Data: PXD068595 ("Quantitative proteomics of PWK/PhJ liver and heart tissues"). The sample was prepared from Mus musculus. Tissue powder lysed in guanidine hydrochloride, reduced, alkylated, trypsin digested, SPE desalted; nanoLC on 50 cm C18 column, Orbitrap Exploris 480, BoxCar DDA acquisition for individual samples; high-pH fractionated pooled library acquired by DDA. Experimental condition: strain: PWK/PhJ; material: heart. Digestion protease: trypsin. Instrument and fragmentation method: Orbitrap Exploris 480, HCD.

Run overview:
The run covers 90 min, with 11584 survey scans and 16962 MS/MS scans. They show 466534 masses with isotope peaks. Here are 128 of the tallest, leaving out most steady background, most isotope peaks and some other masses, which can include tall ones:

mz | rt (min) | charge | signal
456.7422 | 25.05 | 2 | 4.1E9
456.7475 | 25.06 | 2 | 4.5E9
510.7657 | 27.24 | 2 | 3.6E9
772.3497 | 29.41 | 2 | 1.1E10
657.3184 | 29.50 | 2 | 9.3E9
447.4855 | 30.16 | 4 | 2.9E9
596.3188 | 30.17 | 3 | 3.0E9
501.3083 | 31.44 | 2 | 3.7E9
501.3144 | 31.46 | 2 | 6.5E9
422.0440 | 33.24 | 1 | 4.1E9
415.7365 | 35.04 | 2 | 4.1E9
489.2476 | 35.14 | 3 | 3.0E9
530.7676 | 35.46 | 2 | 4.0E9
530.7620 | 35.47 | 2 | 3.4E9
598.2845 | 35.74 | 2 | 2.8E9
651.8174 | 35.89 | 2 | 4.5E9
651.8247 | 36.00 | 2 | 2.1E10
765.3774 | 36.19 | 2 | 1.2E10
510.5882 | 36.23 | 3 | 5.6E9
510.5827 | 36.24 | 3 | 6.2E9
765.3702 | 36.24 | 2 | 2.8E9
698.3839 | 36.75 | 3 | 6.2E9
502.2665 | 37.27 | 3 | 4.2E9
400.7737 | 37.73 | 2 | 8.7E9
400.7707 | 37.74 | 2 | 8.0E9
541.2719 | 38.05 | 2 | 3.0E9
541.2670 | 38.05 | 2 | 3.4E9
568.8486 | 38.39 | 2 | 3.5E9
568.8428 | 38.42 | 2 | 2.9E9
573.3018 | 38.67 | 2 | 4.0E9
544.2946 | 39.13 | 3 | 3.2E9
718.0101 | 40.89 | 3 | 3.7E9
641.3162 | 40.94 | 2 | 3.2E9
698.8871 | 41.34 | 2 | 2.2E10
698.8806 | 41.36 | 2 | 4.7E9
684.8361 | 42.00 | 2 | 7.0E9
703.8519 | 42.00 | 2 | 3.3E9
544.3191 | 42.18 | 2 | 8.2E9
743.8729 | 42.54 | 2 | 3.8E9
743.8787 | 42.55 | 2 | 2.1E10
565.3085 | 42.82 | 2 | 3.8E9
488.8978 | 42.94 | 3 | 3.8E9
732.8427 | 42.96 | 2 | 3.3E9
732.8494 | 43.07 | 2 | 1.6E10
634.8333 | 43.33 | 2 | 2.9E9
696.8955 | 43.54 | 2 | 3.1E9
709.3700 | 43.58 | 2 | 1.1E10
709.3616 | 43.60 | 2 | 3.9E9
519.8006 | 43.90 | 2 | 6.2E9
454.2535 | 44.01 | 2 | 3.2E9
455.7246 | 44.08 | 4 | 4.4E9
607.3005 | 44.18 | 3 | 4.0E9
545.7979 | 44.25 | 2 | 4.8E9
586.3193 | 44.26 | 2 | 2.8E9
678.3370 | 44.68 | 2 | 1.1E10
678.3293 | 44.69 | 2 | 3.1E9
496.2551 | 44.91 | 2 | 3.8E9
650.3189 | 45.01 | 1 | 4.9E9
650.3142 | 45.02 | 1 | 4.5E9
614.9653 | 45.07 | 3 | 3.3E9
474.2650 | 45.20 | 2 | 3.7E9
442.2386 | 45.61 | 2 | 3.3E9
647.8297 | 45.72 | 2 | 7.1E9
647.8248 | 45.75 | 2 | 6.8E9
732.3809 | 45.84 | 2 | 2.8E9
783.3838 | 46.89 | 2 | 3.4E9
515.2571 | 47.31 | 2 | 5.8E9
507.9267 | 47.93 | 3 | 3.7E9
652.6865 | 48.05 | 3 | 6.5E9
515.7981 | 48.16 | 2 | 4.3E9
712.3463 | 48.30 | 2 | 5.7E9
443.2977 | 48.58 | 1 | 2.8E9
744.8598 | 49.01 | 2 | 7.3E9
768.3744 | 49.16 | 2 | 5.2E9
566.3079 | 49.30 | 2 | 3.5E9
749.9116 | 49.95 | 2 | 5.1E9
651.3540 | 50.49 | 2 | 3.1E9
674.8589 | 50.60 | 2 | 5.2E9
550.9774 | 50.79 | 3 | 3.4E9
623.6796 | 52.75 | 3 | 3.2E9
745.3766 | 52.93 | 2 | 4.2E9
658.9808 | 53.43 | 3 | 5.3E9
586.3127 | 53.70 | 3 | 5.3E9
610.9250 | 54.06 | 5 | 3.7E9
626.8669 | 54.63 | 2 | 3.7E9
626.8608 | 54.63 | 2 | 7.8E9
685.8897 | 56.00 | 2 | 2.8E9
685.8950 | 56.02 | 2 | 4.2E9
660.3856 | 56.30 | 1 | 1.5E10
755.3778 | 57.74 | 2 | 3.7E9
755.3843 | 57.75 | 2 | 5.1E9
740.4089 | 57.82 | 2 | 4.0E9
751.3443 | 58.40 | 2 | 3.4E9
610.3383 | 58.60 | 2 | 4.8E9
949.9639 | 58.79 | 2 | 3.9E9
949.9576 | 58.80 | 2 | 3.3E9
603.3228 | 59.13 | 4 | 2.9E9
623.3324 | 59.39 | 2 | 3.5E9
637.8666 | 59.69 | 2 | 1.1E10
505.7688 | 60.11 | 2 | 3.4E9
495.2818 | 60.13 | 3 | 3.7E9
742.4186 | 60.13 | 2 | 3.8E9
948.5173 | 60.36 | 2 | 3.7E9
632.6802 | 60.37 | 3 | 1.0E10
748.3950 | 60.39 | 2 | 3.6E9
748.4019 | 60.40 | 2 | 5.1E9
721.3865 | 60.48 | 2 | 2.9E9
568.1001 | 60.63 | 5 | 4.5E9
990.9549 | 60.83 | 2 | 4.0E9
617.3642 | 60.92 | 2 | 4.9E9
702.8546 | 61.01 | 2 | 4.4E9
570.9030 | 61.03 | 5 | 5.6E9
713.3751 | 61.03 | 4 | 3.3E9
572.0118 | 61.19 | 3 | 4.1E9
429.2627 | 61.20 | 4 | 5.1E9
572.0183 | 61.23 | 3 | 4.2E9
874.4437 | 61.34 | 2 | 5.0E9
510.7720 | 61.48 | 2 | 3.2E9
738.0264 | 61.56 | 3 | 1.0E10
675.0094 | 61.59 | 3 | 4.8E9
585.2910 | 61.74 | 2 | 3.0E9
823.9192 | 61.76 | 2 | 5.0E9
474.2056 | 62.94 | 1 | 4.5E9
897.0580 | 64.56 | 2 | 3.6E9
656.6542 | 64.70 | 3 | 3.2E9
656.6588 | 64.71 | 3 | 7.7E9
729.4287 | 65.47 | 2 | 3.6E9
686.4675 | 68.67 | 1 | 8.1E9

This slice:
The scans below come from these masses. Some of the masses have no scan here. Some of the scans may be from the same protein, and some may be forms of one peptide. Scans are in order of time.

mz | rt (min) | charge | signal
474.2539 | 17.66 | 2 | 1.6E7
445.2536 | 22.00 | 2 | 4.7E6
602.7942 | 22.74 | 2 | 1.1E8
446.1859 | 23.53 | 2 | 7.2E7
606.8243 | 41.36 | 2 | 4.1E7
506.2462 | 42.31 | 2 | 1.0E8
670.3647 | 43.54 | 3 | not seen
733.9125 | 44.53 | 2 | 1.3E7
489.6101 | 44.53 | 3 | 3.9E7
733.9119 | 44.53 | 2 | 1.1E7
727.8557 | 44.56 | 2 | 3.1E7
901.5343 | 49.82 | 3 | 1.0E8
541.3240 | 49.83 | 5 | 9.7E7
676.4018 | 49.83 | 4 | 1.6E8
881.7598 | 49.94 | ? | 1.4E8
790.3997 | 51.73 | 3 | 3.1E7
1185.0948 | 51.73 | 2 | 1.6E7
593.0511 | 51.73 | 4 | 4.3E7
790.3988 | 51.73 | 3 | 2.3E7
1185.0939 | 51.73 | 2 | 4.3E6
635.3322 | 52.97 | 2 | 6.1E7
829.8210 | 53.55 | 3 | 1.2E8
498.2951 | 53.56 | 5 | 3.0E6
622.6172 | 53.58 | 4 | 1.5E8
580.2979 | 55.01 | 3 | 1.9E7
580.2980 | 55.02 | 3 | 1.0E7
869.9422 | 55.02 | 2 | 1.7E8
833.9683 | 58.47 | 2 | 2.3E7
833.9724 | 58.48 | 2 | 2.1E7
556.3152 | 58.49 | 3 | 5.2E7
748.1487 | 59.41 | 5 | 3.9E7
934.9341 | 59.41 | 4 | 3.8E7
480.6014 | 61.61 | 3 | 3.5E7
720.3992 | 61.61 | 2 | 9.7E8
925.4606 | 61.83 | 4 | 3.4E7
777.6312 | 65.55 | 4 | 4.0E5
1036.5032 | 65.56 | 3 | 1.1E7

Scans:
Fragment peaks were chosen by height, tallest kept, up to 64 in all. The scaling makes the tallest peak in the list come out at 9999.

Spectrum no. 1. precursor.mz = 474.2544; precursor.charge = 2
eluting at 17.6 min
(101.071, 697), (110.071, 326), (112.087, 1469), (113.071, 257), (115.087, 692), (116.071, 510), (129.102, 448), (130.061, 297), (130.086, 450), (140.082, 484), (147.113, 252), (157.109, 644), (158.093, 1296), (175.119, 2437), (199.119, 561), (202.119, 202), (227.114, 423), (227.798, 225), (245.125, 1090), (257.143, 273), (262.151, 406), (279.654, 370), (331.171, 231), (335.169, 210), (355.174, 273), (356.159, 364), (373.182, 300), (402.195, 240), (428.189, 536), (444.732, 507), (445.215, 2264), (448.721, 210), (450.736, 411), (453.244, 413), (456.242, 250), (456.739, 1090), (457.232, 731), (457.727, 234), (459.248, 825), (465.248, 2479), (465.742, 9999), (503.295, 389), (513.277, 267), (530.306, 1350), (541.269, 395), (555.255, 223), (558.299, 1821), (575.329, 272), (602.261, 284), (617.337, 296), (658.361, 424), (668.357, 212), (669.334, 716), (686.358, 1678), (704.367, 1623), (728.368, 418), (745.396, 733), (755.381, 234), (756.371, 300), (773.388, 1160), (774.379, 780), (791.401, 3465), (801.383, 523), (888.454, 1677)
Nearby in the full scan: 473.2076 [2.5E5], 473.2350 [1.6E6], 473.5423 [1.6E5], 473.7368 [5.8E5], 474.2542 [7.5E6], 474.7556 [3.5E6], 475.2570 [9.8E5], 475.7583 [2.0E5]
Assignment: RSSNLQSR (high, 99%)
Protein: LIM domain-binding protein 3 (Ldb3, Q9JKS4)
Labelled peaks: precursor-NH3^2+ (465.742), y7 (791.401), precursor-H2O^2+ (465.248), y1 (175.119), b4 (445.215), b5 (558.299), b6 (686.358), y6 (704.367), imm R-NH3 (112.087), a5 (530.306), y1-NH3 (158.093), b7 (773.388), y2-NH3 (245.125), y7-NH3 (774.379), a7 (745.396), b6-NH3 (669.334), imm Q (101.071), y1-H2O (157.109), b4-NH3 (428.189), a6 (658.361), b2-NH3 (227.114), y2 (262.151), b5-NH3 (541.269), y4 (503.295), b5^2+ (279.654), y3-NH3 (373.182), b7-NH3 (756.371), y5 (617.337), internal SSNL (402.195), b7-H2O (755.381), b3 (331.171), b6-NH3^2+ (335.169)

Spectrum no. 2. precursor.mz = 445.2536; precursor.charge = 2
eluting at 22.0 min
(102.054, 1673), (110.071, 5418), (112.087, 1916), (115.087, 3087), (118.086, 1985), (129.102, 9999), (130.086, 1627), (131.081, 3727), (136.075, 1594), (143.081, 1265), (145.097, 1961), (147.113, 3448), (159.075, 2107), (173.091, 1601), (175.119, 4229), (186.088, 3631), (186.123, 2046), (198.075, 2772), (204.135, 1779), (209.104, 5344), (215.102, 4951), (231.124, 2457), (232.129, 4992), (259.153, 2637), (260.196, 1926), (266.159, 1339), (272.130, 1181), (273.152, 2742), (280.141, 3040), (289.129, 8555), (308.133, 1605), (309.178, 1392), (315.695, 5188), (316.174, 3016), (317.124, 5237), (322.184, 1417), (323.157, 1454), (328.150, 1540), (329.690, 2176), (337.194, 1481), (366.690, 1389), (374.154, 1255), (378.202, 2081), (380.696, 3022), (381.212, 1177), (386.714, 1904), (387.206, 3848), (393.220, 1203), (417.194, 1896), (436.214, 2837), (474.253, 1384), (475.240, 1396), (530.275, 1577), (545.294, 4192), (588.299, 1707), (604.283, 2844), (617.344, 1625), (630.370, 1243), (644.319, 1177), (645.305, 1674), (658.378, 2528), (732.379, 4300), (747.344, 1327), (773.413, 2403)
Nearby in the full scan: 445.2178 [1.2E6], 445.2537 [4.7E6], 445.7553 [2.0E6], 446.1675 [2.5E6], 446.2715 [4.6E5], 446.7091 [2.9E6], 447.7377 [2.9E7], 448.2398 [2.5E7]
Assignment: KHAHAINV (high, 99%)
Protein: LIM domain-binding protein 3 (Ldb3, Q9JKS4)
Labelled peaks: imm H (110.071), y2 (232.129), y2-NH3 (215.102), b5 (545.294), internal AHA (280.141), b5^2+ (273.152), b6 (658.378), b6^2+ (329.690), b7-NH3^2+ (378.202), y1 (118.086), b7^2+ (386.714), b3 (337.194), internal HAI (322.184), b4 (474.253), b2 (266.159), y7^2+ (381.212)

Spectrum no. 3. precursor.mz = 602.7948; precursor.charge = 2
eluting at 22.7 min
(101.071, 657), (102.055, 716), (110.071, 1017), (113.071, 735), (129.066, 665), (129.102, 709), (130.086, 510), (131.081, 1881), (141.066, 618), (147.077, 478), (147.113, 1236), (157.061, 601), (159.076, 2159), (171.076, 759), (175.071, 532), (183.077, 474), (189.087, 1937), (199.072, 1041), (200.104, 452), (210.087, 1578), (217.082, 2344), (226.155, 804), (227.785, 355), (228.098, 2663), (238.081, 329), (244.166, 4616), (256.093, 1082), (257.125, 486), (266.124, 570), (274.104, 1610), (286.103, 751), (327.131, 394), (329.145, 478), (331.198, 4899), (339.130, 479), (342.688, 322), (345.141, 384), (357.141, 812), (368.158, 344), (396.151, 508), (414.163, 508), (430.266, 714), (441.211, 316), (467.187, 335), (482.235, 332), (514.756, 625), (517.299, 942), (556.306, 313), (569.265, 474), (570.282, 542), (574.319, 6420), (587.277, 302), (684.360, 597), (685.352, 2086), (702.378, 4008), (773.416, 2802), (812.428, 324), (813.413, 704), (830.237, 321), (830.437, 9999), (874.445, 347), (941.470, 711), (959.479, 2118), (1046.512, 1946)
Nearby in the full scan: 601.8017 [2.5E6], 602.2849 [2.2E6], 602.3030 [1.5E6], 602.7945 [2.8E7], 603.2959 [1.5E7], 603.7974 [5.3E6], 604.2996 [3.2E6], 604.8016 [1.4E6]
Assignment: ASSEGAQGSVSPK (high, 99%)
Protein: LIM domain-binding protein 3 (Ldb3, Q9JKS4)
Labelled peaks: y9 (830.437), y6 (574.319), y3 (331.198), y2 (244.166), y7 (702.378), y8 (773.416), b3-H2O (228.098), internal SE (217.082), b2 (159.076), y10 (959.479), y7-NH3 (685.352), y11 (1046.512), internal SE-CO (189.087), a2 (131.081), internal SEG (274.104), y1 (147.113), internal SEG-H2O (256.093), internal SE-H2O (199.072), y5 (517.299), b4-H2O (357.141), y2-H2O (226.155), imm E (102.055), y4 (430.266), y10-H2O (941.470), y1-H2O (129.102), y9-NH3 (813.413), internal GA (129.066), imm Q (101.071), y11-H2O^2+ (514.756), b2-H2O (141.066), internal SS-H2O (157.061), internal SS (175.071), y1-NH3 (130.086), b5-H2O (414.163), internal GAQ (257.125), internal SS-CO (147.077), internal AQ (200.104), internal SEGA (345.141), y9-H2O (812.428), y7-H2O^2+ (342.688), y6-H2O (556.306)

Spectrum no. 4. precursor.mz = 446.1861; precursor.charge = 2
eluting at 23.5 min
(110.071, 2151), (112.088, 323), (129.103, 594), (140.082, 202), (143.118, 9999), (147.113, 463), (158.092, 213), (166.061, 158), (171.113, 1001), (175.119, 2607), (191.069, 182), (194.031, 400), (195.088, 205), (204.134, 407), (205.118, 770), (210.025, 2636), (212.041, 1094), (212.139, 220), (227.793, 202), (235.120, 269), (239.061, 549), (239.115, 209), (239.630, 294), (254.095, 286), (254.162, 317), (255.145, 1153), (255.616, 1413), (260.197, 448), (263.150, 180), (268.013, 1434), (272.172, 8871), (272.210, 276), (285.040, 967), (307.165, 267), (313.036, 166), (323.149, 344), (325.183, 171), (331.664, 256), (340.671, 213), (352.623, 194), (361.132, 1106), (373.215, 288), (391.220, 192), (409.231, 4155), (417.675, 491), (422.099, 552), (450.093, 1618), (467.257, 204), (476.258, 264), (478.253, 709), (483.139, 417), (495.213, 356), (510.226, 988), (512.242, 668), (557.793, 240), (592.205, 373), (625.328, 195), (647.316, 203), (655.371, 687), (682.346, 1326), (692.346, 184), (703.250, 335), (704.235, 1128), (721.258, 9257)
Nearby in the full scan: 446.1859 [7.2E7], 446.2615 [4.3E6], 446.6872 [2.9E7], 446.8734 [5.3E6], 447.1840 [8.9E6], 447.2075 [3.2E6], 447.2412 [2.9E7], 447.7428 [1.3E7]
Assignment: none found

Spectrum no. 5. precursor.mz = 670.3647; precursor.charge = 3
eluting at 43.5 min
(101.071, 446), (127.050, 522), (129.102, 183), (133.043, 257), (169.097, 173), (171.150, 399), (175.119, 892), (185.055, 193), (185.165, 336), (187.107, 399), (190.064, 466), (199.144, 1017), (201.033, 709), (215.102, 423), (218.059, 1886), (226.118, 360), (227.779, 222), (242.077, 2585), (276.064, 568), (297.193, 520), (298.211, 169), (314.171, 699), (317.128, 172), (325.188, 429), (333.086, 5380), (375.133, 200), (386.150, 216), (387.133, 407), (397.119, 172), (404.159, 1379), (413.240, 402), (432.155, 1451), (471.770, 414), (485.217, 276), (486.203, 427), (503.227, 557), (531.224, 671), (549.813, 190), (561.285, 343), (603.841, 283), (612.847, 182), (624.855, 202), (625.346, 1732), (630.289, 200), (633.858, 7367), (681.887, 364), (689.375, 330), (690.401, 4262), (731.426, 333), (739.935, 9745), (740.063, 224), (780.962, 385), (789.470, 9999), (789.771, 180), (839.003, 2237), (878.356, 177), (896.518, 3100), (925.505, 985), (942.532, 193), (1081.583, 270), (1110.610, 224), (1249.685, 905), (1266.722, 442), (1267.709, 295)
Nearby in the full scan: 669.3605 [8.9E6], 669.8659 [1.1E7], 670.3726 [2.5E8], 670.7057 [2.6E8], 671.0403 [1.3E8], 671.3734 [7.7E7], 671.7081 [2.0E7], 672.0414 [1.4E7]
Assignment: GC[Carbamidomethyl]DVVVIPAGVPRKPGMTR (high, 99%)
Protein: Malate dehydrogenase, mitochondrial (Mdh2, P08249)
Labelled peaks: y15^2+ (789.470), y14^2+ (739.935), y12^2+ (633.858), b3 (333.086), y13^2+ (690.401), y17^2+ (896.518), y16^2+ (839.003), b2 (218.059), y12-NH3^2+ (625.346), b4 (432.155), a4 (404.159), internal VV (199.144), y8-NH3 (925.505), y12-NH3 (1249.685), y1 (175.119), internal DVV (314.171), b5 (531.224), internal C[Carbamidomethyl]D (276.064), a5 (503.227), a2 (190.064), y12 (1266.722), internal PAGV (325.188), internal DV (215.102), y8^2+ (471.770), internal DVVV (413.240), internal VV-CO (171.150), internal DV-CO (187.107), y15-NH3^2+ (780.962), y13-NH3^2+ (681.887), internal PAG (226.118), y5 (561.285), y14-NH3^2+ (731.426), y6 (689.375), imm C(cam) (133.043), y12-H2O^2+ (624.855), b6 (630.289), internal C[Carbamidomethyl]DV (375.133), y8 (942.532), y10^2+ (549.813), internal PA (169.097), internal VVV (298.211)

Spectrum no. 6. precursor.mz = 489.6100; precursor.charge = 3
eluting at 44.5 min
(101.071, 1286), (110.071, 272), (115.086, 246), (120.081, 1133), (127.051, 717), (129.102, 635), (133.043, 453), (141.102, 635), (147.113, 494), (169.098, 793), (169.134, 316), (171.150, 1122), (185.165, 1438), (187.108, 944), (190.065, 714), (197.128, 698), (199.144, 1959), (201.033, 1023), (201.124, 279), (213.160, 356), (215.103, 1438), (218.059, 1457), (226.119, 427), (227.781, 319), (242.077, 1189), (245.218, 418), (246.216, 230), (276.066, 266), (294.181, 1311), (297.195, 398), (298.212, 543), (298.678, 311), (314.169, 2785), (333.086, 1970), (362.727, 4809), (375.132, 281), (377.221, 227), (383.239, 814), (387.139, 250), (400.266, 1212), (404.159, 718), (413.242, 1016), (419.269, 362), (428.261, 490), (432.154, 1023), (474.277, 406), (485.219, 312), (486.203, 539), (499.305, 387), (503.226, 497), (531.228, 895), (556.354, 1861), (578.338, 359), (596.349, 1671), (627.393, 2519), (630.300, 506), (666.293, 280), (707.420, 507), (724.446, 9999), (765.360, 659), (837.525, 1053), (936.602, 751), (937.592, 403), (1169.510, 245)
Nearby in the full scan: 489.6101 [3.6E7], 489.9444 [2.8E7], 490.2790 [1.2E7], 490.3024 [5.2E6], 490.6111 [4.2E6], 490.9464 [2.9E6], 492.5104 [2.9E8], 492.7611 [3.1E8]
Compared with scan 5, the neutral mass is about 542.26 Da lighter. The peaks in common include that scan's b2, b3, b4, b5 and b6. Shifted by that mass, divided by the ion's charge: scan 5's y6 to 147.113 (y1 here), y8 to 400.266 (y3 here), y12 to 724.446 (y7 here), y12^2+ to 362.727 (y7^2+ here), y13^2+ to 419.269 (y8^2+ here).
Assignment: GC[Carbamidomethyl]DVVVIPAGVPRK (high, 99%)
Protein: Malate dehydrogenase, mitochondrial (Mdh2, P08249)
Labelled peaks: y7 (724.446), y7^2+ (362.727), internal DVV (314.169), y6 (627.393), b3 (333.086), internal VV (199.144), y5 (556.354), b2 (218.059), internal VI-CO (185.165), internal DV (215.103), y3 (400.266), internal VV-CO (171.150), y8 (837.525), b4 (432.154), internal DVVV (413.242), internal DV-CO (187.108), b5 (531.228), y3-NH3 (383.239), internal PA (169.098), y9 (936.602), a4 (404.159), a2 (190.065), internal VP (197.128), y1-H2O (129.102), internal PA-CO (141.102), internal VVV (298.212), y7-NH3 (707.420), b6 (630.300), a5 (503.226), y1 (147.113), imm C(cam) (133.043), internal PAG (226.119), y8^2+ (419.269), internal PAGVPR (578.338), internal VI (213.160), internal VP-CO (169.134), internal C[Carbamidomethyl]DV (375.132), internal C[Carbamidomethyl]D (276.066)

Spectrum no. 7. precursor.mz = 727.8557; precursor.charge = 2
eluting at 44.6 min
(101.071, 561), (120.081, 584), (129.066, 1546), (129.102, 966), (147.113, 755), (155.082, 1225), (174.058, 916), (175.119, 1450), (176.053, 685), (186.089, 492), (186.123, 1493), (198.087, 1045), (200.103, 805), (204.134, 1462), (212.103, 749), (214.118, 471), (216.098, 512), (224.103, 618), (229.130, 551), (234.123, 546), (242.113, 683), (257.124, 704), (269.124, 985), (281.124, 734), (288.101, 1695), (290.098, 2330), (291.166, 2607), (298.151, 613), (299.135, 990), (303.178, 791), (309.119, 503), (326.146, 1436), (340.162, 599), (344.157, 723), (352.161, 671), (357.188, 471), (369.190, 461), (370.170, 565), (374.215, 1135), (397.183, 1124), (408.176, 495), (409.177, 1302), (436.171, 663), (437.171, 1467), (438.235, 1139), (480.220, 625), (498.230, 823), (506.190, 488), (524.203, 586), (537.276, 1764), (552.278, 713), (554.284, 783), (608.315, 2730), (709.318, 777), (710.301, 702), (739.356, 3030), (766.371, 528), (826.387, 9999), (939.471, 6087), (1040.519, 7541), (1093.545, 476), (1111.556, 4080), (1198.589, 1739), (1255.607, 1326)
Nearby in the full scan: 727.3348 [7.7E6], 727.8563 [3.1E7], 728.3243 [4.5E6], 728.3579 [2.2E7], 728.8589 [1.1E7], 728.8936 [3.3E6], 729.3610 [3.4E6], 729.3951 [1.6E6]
Assignment: AGAGSATLSMAYAGAR (high, 99%)
Protein: Malate dehydrogenase, mitochondrial (Mdh2, P08249)
Labelled peaks: y8 (826.387), y10 (1040.519), y9 (939.471), y11 (1111.556), y7 (739.356), y6 (608.315), y5 (537.276), y12 (1198.589), b2 (129.066), y1 (175.119), b5-H2O (326.146), y13 (1255.607), y4 (374.215), b6-H2O (397.183), internal AGS-H2O (198.087), b7-H2O (498.230), b3 (200.103), y3 (303.178), b5 (344.157), b4 (257.124), a2 (101.071), y2-NH3 (229.130), internal AGS (216.098), internal GAG (186.089), y11-H2O (1093.545), y4-NH3 (357.188)

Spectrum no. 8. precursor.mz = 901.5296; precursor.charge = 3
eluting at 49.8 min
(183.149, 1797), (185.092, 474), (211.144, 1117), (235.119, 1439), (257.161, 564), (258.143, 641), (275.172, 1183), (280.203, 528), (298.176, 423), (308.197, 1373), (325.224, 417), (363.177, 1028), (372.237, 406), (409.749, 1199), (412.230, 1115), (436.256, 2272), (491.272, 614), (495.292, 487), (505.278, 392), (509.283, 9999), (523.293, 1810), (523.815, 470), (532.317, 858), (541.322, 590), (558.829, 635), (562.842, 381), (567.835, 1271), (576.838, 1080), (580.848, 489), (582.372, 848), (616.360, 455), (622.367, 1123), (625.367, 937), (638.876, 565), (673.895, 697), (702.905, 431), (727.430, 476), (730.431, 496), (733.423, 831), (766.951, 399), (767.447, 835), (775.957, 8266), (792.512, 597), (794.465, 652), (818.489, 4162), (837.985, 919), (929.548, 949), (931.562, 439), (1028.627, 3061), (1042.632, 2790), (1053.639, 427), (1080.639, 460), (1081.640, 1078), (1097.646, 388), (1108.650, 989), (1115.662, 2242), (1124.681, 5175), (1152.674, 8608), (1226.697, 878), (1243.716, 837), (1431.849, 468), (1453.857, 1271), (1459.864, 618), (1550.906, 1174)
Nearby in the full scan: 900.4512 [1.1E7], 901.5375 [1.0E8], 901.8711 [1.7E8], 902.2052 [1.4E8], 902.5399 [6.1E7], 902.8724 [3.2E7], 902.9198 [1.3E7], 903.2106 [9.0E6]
Assignment: SKRPIPISTTAPPIQSPLPVIPHQK (high, 99%)
Protein: LIM domain-binding protein 3 (Ldb3, Q9JKS4)
Labelled peaks: y4 (509.283), b11 (1152.674), y14^2+ (775.957), a11 (1124.681), y7 (818.489), y9 (1028.627), internal PPIQ (436.256), y10 (1115.662), internal PI-CO (183.149), internal PH (235.119), internal PIP (308.197), b11-H2O^2+ (567.835), y13 (1453.857), y7^2+ (409.749), y2 (275.172), y14 (1550.906), y5 (622.367), internal PI (211.144), y3 (412.230), b11^2+ (576.838), b10 (1081.640), internal PHQ (363.177), y21-H2O^2+ (1108.650), b12^2+ (625.367), b16^2+ (837.985), y11-NH3 (1226.697), b10-H2O^2+ (532.317), b5 (582.372), y11 (1243.716), y14-NH3^2+ (767.447), b13^2+ (673.895), b15^2+ (794.465), y2-NH3 (258.143), b14 (1459.864), y4-H2O (491.272), b7 (792.512), b10^2+ (541.322), y2-H2O (257.161), b14^2+ (730.431), y13^2+ (727.430), internal SP (185.092), b12-H2O^2+ (616.360), a10 (1053.639), internal PIS (298.176), b3 (372.237), y14-H2O^2+ (766.951), b21^2+ (1097.646)

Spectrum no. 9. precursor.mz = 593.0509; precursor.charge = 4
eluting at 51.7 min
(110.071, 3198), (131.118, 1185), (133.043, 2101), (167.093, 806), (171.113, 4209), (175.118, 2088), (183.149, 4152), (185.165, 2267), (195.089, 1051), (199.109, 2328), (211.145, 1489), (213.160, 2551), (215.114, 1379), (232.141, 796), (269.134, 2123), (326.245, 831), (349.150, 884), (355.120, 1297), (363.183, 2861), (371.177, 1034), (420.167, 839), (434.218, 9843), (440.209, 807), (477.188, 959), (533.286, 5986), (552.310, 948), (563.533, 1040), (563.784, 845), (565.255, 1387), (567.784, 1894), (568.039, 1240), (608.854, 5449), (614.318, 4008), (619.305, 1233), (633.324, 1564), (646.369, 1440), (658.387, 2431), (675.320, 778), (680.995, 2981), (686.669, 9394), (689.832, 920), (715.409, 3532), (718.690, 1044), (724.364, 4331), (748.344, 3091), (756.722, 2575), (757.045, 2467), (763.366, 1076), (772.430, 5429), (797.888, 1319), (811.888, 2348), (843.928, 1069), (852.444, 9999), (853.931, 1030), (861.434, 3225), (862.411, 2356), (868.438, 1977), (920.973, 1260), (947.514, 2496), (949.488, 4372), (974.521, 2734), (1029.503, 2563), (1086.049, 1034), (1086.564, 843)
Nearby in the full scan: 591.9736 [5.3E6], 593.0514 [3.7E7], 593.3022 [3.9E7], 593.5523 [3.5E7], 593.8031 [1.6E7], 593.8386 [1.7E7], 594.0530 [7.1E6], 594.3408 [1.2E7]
Assignment: TPLC[Carbamidomethyl]GHC[Carbamidomethyl]NNVIRGPFLVAMGR (high, 99%)
Protein: LIM domain-binding protein 3 (Ldb3, Q9JKS4)
Labelled peaks: y15^2+ (852.444), y4 (434.218), y18^3+ (686.669), y5 (533.286), y11^2+ (608.854), y14^2+ (772.430), y17^2+ (949.488), y19^3+ (724.364), a2 (171.113), internal PL-CO (183.149), y16^3+ (614.318), y13^2+ (715.409), imm H (110.071), y3 (363.183), y20^3+ (756.722), y18^2+ (1029.503), internal VI (213.160), y9 (947.514), y12^2+ (658.387), b15^2+ (862.411), b2 (199.109), internal VI-CO (185.165), imm C(cam) (133.043), y1 (175.118), y20^4+ (567.784), y17^3+ (633.324), internal PL (211.145), y6 (646.369), internal PLC[Carbamidomethyl]GH (565.255), y2-NH3 (215.114), internal C[Carbamidomethyl]GH (355.120), y16^2+ (920.973), y20^4+ isotope (568.039), y15-NH3^2+ (843.928), internal GH (195.089), internal PLC[Carbamidomethyl] (371.177), y19^2+ (1086.049), y10^2+ (552.310), internal GH-CO (167.093), y2 (232.141)

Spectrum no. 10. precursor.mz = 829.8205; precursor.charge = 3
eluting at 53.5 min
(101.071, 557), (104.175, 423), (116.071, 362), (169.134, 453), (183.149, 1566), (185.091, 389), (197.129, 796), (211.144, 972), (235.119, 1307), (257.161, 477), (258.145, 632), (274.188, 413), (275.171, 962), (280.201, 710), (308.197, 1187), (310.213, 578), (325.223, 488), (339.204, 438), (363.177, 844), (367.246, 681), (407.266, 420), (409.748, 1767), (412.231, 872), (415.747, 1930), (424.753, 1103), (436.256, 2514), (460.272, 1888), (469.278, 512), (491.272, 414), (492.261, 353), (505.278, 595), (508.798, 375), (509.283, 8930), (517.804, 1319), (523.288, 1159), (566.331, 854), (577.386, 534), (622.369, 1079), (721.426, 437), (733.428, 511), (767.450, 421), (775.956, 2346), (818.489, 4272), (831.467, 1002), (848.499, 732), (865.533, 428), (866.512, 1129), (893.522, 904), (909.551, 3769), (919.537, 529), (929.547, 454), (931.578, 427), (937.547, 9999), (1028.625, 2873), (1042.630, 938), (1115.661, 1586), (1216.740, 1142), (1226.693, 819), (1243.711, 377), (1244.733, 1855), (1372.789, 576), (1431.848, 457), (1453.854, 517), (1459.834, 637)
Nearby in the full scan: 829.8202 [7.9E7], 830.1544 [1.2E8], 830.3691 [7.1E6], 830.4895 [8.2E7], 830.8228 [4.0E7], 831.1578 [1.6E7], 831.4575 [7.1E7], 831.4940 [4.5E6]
Compared with scan 8, this peptide measures about 215.13 Da lighter. Recurring here: scan 8's y5, y7, y7^2+, y9, y10, y11, y13 and y14^2+. Moved by the same mass, divided by the ion's charge: scan 8's b5 to 367.246 (b3 here), b7 to 577.386 (b5 here), b10 to 866.512 (b8 here), b11 to 937.547 (b9 here), b11^2+ to 469.278 (b9^2+ here).
Assignment: RPIPISTTAPPIQSPLPVIPHQK (high, 99%)
Protein: LIM domain-binding protein 3 (Ldb3, Q9JKS4)
Labelled peaks: b9 (937.547), y4 (509.283), y7 (818.489), a9 (909.551), y9 (1028.625), internal PPIQ (436.256), y14^2+ (775.956), b9-H2O^2+ (460.272), b12 (1244.733), y7^2+ (409.748), y10 (1115.661), internal PI-CO (183.149), b10^2+ (517.804), internal PH (235.119), internal PIP (308.197), internal PPIQS (523.288), a12 (1216.740), b8 (866.512), b8-H2O^2+ (424.753), y5 (622.369), internal PI (211.144), y2 (275.171), y3 (412.231), b11^2+ (566.331), internal PHQ (363.177), y11-NH3 (1226.693), internal PV (197.129), b8-H2O (848.499), b3 (367.246), b14 (1459.834), y2-NH3 (258.145), internal LPV (310.213), b13 (1372.789), imm Q (101.071), b5 (577.386), b9-H2O (919.537), y13 (1453.854), b9^2+ (469.278), y2-H2O (257.161), internal PV-CO (169.134), internal PIQ (339.204), y8 (931.578), y14-NH3^2+ (767.450), internal PLPV (407.266), y4-H2O (491.272), internal SP (185.091), y11 (1243.711), b10-H2O^2+ (508.798), y4-NH3 (492.261)

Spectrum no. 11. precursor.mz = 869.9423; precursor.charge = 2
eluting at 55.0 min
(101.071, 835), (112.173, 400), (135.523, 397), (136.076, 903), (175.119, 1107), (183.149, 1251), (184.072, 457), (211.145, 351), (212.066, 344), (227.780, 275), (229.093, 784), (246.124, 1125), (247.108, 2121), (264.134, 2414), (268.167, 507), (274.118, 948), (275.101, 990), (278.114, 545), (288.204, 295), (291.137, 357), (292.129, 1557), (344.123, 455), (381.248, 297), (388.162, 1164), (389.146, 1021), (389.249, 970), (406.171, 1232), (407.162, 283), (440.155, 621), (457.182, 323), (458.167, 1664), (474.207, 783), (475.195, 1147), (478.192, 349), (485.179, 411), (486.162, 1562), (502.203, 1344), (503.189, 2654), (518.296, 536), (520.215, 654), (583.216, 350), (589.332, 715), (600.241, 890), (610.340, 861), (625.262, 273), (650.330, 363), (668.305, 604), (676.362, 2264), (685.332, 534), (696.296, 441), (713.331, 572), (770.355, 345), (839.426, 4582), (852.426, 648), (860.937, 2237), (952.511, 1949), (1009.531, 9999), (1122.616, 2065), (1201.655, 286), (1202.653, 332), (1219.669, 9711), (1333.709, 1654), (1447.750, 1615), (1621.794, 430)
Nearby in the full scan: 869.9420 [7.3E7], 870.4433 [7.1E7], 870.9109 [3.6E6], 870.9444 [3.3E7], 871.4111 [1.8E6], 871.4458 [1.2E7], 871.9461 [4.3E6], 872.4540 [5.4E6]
Assignment: QYNNPIGLYSAETLR (high, 99%)
Protein: LIM domain-binding protein 3 (Ldb3, Q9JKS4)
Labelled peaks: y9 (1009.531), y11 (1219.669), y7 (839.426), b4-NH3 (503.189), a2 (264.134), y6 (676.362), precursor-H2O^2+ (860.937), y10 (1122.616), y8 (952.511), y12 (1333.709), y13 (1447.750), b2 (292.129), b4-H2O (502.203), internal PI-CO (183.149), b3 (406.171), b3-H2O (388.162), y1 (175.119), b3-NH3 (389.146), b2-NH3 (275.101), y3 (389.249), b2-H2O (274.118), imm Y (136.076), b5-NH3 (600.241), y11^2+ (610.340), a1 (101.071), internal NN (229.093), y5 (589.332), b4 (520.215), b6-NH3 (713.331), internal YN (278.114), y4 (518.296), internal PIG (268.167), internal PI (211.145), b7-NH3 (770.355), y11-NH3 (1202.653), internal PIGL (381.248), y2 (288.204), y11-H2O (1201.655)

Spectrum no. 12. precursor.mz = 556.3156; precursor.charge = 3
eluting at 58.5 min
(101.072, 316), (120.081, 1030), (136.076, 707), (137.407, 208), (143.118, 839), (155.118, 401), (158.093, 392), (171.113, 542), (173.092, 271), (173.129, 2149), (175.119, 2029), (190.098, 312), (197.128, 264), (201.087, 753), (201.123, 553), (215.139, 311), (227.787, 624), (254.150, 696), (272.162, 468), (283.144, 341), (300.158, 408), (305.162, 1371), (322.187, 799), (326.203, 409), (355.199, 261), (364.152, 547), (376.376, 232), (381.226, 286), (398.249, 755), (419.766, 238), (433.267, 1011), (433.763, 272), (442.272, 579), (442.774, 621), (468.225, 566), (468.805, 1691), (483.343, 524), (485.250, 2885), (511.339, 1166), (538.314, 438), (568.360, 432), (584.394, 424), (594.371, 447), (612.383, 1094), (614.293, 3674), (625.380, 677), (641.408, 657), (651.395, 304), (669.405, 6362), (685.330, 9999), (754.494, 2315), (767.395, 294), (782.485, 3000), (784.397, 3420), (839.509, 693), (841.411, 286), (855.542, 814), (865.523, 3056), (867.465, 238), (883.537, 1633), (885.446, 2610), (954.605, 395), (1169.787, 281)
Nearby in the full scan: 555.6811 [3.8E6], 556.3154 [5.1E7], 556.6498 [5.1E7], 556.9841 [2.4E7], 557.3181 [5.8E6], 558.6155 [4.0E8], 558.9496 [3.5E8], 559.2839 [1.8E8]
Assignment: ARVALTGLTVAEYFR (high, 99%)
Protein: ATP synthase F(1) complex catalytic subunit beta, mitochondrial (Atp5f1b, P56480)
Labelled peaks: y5 (685.330), b7 (669.405), y4 (614.293), y6 (784.397), b9-H2O (865.523), b8 (782.485), y3 (485.250), y7 (885.446), a8 (754.494), internal TV-CO (173.129), y1 (175.119), b9 (883.537), y2-NH3 (305.162), b5 (511.339), b6 (612.383), imm F (120.081), b9-H2O^2+ (433.267), internal VA-CO (143.118), a9 (855.542), y2 (322.187), b4 (398.249), internal AE (201.087), imm Y (136.076), internal LTG-H2O (254.150), a7 (641.408), b9^2+ isotope (442.774), b9^2+ (442.272), y3-NH3 (468.225), internal TV (201.123), internal AEY (364.152), internal VA (171.113), a5 (483.343), internal LTG (272.162), b6-H2O (594.371), b7-H2O^2+ (326.203), internal VAE (300.158), y1-NH3 (158.093), internal LT (215.139), b7-H2O (651.395), b4-NH3 (381.226), b9-NH3^2+ (433.763), internal AE-CO (173.092), internal LT-H2O (197.128)

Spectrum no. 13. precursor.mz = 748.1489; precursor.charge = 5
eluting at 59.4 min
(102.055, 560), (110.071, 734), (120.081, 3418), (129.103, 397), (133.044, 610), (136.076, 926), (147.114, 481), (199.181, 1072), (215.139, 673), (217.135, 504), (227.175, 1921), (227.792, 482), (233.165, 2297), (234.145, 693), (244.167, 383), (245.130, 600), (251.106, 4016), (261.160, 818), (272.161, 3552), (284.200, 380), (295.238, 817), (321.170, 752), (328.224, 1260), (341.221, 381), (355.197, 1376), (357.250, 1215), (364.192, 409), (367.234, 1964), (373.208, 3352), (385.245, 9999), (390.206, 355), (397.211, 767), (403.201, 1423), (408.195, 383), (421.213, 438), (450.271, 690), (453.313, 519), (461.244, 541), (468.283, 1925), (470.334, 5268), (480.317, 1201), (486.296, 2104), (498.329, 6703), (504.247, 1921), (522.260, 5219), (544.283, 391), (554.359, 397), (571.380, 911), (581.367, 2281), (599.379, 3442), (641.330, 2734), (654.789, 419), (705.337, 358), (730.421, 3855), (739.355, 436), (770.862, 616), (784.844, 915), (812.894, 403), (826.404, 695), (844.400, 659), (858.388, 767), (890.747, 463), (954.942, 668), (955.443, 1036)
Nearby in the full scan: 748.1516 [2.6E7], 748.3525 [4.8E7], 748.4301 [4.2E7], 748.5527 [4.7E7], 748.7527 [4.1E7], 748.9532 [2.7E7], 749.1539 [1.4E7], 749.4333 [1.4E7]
Assignment: FIEALGHTWHDTC[Carbamidomethyl]FIC[Carbamidomethyl]AVC[Carbamidomethyl]HVNLEGQPFYSK (fairly high, 90%)
Protein: LIM domain-binding protein 3 (Ldb3, Q9JKS4)
Labelled peaks: imm F (120.081), y5 (641.330), a2 (233.165), y8 (955.443), imm Y (136.076), b13^2+ (784.844), b2 (261.160), y3 (397.211), b14^2+ (858.388), y5^2+ (321.170), imm H (110.071), y7 (826.404), y2 (234.145), y16^2+ (954.942), imm C(cam) (133.044), imm E (102.055), b4 (461.244), y1 (147.114), y1-H2O (129.103), y4 (544.283), b3 (390.206)

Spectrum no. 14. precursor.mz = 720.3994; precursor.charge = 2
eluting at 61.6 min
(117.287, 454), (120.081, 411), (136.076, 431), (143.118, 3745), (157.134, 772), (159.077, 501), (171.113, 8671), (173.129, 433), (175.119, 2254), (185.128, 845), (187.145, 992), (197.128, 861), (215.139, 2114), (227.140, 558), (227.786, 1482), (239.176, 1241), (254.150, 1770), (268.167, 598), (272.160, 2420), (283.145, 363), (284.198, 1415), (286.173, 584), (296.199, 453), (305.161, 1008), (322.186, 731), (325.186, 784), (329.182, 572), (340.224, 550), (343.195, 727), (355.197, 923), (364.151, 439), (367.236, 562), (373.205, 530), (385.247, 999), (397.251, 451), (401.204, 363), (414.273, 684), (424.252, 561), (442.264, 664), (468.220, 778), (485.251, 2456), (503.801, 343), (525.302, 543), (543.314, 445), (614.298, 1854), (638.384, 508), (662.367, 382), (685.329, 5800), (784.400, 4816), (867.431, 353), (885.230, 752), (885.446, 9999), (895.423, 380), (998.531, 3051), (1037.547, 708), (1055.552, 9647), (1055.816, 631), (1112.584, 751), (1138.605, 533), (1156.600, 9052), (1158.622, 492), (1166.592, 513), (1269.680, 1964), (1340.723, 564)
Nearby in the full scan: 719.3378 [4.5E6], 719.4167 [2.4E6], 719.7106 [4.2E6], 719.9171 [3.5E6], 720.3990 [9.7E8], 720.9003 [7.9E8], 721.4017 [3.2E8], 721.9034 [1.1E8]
Relative to scan 12, this peptide measures about 227.14 Da lighter. The peaks in common include scan 12's y1, y2, y3, y4, y5, y6 and y7. Moved by the same mass: scan 12's b4 to 171.113 (b2 here), b5 to 284.198 (b3 here), b6 to 385.247 (b4 here), b7 to 442.264 (b5 here).
Assignment: VALTGLTVAEYFR (high, 99%)
Protein: ATP synthase F(1) complex catalytic subunit beta, mitochondrial (Atp5f1b, P56480)
Labelled peaks: y7 (885.446), y9 (1055.552), y10 (1156.600), b2 (171.113), y5 (685.329), y6 (784.400), a2 (143.118), y8 (998.531), y3 (485.251), internal LTG (272.160), y1 (175.119), internal LT (215.139), y11 (1269.680), y4 (614.298), internal LTG-H2O (254.150), b3 (284.198), y2-NH3 (305.161), b4 (385.247), internal LT-CO (187.145), internal LT-H2O (197.128), internal AL (185.128), y3-NH3 (468.220), internal AL-CO (157.134), y2 (322.186), internal ALTG (343.195), y9-H2O (1037.547), a5 (414.273), b5 (442.264), y12 (1340.723), b4-H2O (367.236), b5-H2O (424.252), internal TGLT (373.205), b7-H2O (638.384), internal TG (159.077), internal AEY (364.151), imm Y (136.076), imm F (120.081), internal TVAE (401.204), y7-H2O (867.431)

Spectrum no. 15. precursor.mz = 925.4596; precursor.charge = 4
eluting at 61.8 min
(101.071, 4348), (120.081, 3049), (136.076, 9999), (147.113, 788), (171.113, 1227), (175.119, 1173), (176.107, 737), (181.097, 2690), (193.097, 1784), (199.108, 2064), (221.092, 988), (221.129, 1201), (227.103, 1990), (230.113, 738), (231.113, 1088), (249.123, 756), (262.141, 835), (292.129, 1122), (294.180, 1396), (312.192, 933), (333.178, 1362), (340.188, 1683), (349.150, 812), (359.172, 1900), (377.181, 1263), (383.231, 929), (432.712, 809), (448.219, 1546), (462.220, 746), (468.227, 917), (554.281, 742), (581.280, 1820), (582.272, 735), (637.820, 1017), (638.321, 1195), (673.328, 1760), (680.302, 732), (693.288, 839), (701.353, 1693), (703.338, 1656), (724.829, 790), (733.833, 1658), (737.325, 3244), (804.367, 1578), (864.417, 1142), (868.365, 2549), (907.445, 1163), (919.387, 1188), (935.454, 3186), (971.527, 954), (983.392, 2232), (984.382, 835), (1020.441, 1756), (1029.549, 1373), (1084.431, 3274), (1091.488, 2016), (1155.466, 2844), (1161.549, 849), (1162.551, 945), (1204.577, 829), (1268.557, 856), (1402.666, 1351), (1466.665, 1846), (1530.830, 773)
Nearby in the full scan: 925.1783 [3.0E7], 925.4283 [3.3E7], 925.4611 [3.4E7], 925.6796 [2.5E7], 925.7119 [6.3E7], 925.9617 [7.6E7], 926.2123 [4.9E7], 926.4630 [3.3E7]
Assignment: FTQAGSEVSALLGRIPSAVGYQPTLATDMGTM[Oxidation]QER (fairly high, 90%)
Protein: ATP synthase F(1) complex catalytic subunit beta, mitochondrial (Atp5f1b, P56480)
Labelled peaks: imm Y (136.076), imm Q (101.071), y9 (1084.431), y6 (737.325), imm F (120.081), y10 (1155.466), internal PT-H2O (181.097), y7 (868.365), y8 (983.392), internal PT (199.108), b3-H2O (359.172), y13 (1466.665), internal GY-CO (193.097), y6-CH4SO (673.328), y9-CH4SO (1020.441), y13^2+ (733.833), y7-CH4SO (804.367), b4 (448.219), internal PTL-H2O (294.180), y13-CH4SO (1402.666), b3 (377.181), internal LG (171.113), a2 (221.129), y8-CH4SO (919.387), y1 (175.119), internal YQ (292.129), b2-H2O (231.113), internal GY (221.092), b20^2+ (971.527), internal PTL (312.192), internal PTLA (383.231), y11 (1268.557), internal GYQ (349.150), y13-H2O^2+ (724.829), b15 (1530.830), b2 (249.123), internal TQ (230.113), y5 (680.302)

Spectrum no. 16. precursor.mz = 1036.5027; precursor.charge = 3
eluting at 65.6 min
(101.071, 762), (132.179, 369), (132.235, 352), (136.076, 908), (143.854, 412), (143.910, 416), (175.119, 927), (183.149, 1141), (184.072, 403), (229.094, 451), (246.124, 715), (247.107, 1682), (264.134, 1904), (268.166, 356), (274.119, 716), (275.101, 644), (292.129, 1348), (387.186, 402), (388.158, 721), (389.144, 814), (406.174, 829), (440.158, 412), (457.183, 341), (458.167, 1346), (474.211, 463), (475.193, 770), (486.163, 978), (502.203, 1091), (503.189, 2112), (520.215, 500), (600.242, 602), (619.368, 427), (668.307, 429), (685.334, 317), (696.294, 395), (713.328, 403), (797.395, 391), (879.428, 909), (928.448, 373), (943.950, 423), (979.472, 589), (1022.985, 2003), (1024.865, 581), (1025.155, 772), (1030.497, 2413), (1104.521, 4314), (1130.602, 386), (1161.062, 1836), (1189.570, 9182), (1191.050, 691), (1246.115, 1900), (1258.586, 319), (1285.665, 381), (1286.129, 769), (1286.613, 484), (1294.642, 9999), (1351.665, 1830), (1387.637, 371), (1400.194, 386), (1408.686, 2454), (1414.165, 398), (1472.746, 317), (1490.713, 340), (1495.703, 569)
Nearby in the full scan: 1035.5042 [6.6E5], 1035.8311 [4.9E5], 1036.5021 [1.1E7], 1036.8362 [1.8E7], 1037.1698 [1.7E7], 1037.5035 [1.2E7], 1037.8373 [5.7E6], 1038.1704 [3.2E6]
Compared with scan 11, this peptide measures about 1368.62 Da heavier. Recurring here: scan 11's b2, b3, b4 and y1. Moved by the same mass, divided by the ion's charge: scan 11's y11^2+ to 1294.642 (y22^2+ here).
Assignment: QYNNPIGLYSAETLREMAQMYQMSLR (fairly high, 90%)
Protein: LIM domain-binding protein 3 (Ldb3, Q9JKS4)
Labelled peaks: y22^2+ (1294.642), y20^2+ (1189.570), y18^2+ (1104.521), y24^2+ (1408.686), precursor-H2O^3+ (1030.497), b4-NH3 (503.189), y17^2+ (1022.985), a2 (264.134), y21^2+ (1246.115), y19^2+ (1161.062), y23^2+ (1351.665), b2 (292.129), b4-H2O (502.203), y1 (175.119), y14^2+ (879.428), imm Y (136.076), b3 (406.174), b3-NH3 (389.144), y22-NH3^2+ (1286.129), a1 (101.071), b3-H2O (388.158), b2-H2O (274.119), b2-NH3 (275.101), b5-NH3 (600.242), y16^2+ (979.472), b4 (520.215), internal NN (229.094), y15^2+ (943.950), b6-NH3 (713.328), y6 (797.395), y7 (928.448), y11 (1387.637), internal PIG (268.166), y10 (1258.586)

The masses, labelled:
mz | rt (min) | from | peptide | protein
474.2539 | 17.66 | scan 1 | RSSNLQSR | Ldb3
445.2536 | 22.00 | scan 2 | KHAHAINV | Ldb3
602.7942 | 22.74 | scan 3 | ASSEGAQGSVSPK | Ldb3
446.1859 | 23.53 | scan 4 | unknown | -
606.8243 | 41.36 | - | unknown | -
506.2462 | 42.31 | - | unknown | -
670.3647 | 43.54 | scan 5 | GC[Carbamidomethyl]DVVVIPAGVPRKPGMTR | Mdh2
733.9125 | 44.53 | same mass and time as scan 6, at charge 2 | GC[Carbamidomethyl]DVVVIPAGVPRK | Mdh2
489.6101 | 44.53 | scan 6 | GC[Carbamidomethyl]DVVVIPAGVPRK | Mdh2
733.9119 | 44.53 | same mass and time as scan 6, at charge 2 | GC[Carbamidomethyl]DVVVIPAGVPRK | Mdh2
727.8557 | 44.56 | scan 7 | AGAGSATLSMAYAGAR | Mdh2
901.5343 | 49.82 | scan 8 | SKRPIPISTTAPPIQSPLPVIPHQK | Ldb3
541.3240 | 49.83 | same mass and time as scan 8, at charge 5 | SKRPIPISTTAPPIQSPLPVIPHQK | Ldb3
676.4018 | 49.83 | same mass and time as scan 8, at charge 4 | SKRPIPISTTAPPIQSPLPVIPHQK | Ldb3
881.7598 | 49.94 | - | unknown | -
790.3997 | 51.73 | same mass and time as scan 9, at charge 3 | TPLC[Carbamidomethyl]GHC[Carbamidomethyl]NNVIRGPFLVAMGR | Ldb3
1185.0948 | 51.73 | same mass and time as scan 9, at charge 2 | TPLC[Carbamidomethyl]GHC[Carbamidomethyl]NNVIRGPFLVAMGR | Ldb3
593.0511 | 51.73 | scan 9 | TPLC[Carbamidomethyl]GHC[Carbamidomethyl]NNVIRGPFLVAMGR | Ldb3
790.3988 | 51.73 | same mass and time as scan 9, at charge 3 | TPLC[Carbamidomethyl]GHC[Carbamidomethyl]NNVIRGPFLVAMGR | Ldb3
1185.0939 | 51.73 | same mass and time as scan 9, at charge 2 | TPLC[Carbamidomethyl]GHC[Carbamidomethyl]NNVIRGPFLVAMGR | Ldb3
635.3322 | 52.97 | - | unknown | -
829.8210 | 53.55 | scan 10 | RPIPISTTAPPIQSPLPVIPHQK | Ldb3
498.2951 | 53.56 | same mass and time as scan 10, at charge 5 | RPIPISTTAPPIQSPLPVIPHQK | Ldb3
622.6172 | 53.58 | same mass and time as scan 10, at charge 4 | RPIPISTTAPPIQSPLPVIPHQK | Ldb3
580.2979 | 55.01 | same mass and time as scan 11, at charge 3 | QYNNPIGLYSAETLR | Ldb3
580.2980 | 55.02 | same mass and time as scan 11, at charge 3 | QYNNPIGLYSAETLR | Ldb3
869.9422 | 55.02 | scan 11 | QYNNPIGLYSAETLR | Ldb3
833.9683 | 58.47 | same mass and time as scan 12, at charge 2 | ARVALTGLTVAEYFR | Atp5f1b
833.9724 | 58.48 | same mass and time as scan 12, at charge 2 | ARVALTGLTVAEYFR | Atp5f1b
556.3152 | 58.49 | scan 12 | ARVALTGLTVAEYFR | Atp5f1b
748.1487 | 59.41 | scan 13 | FIEALGHTWHDTC[Carbamidomethyl]FIC[Carbamidomethyl]AVC[Carbamidomethyl]HVNLEGQPFYSK | Ldb3
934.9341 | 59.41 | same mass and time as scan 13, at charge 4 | FIEALGHTWHDTC[Carbamidomethyl]FIC[Carbamidomethyl]AVC[Carbamidomethyl]HVNLEGQPFYSK | Ldb3
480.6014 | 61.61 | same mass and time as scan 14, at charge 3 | VALTGLTVAEYFR | Atp5f1b
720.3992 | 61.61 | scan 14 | VALTGLTVAEYFR | Atp5f1b
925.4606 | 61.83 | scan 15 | FTQAGSEVSALLGRIPSAVGYQPTLATDMGTM[Oxidation]QER | Atp5f1b
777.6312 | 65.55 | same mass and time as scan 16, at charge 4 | QYNNPIGLYSAETLREMAQMYQMSLR | Ldb3
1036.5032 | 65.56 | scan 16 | QYNNPIGLYSAETLREMAQMYQMSLR | Ldb3

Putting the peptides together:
- Scans 1, 2, 3, 8, 9, 10, 11, 13 and 16: 9 peptides of LIM domain-binding protein 3 (Ldb3, Q9JKS4). These scans cover residues 83-107, 169-181, 191-216, 263-270, 544-564, 678-708 and 716-723 of its 723 residues.
- Scans 5, 6 and 7: 3 peptides of Malate dehydrogenase, mitochondrial (Mdh2, P08249). These scans cover residues 92-110 and 242-257 of its 338 residues.
- Scans 12, 14 and 15: 3 peptides of ATP synthase F(1) complex catalytic subunit beta, mitochondrial (Atp5f1b, P56480). These scans cover residues 280-294 and 311-345 of its 529 residues.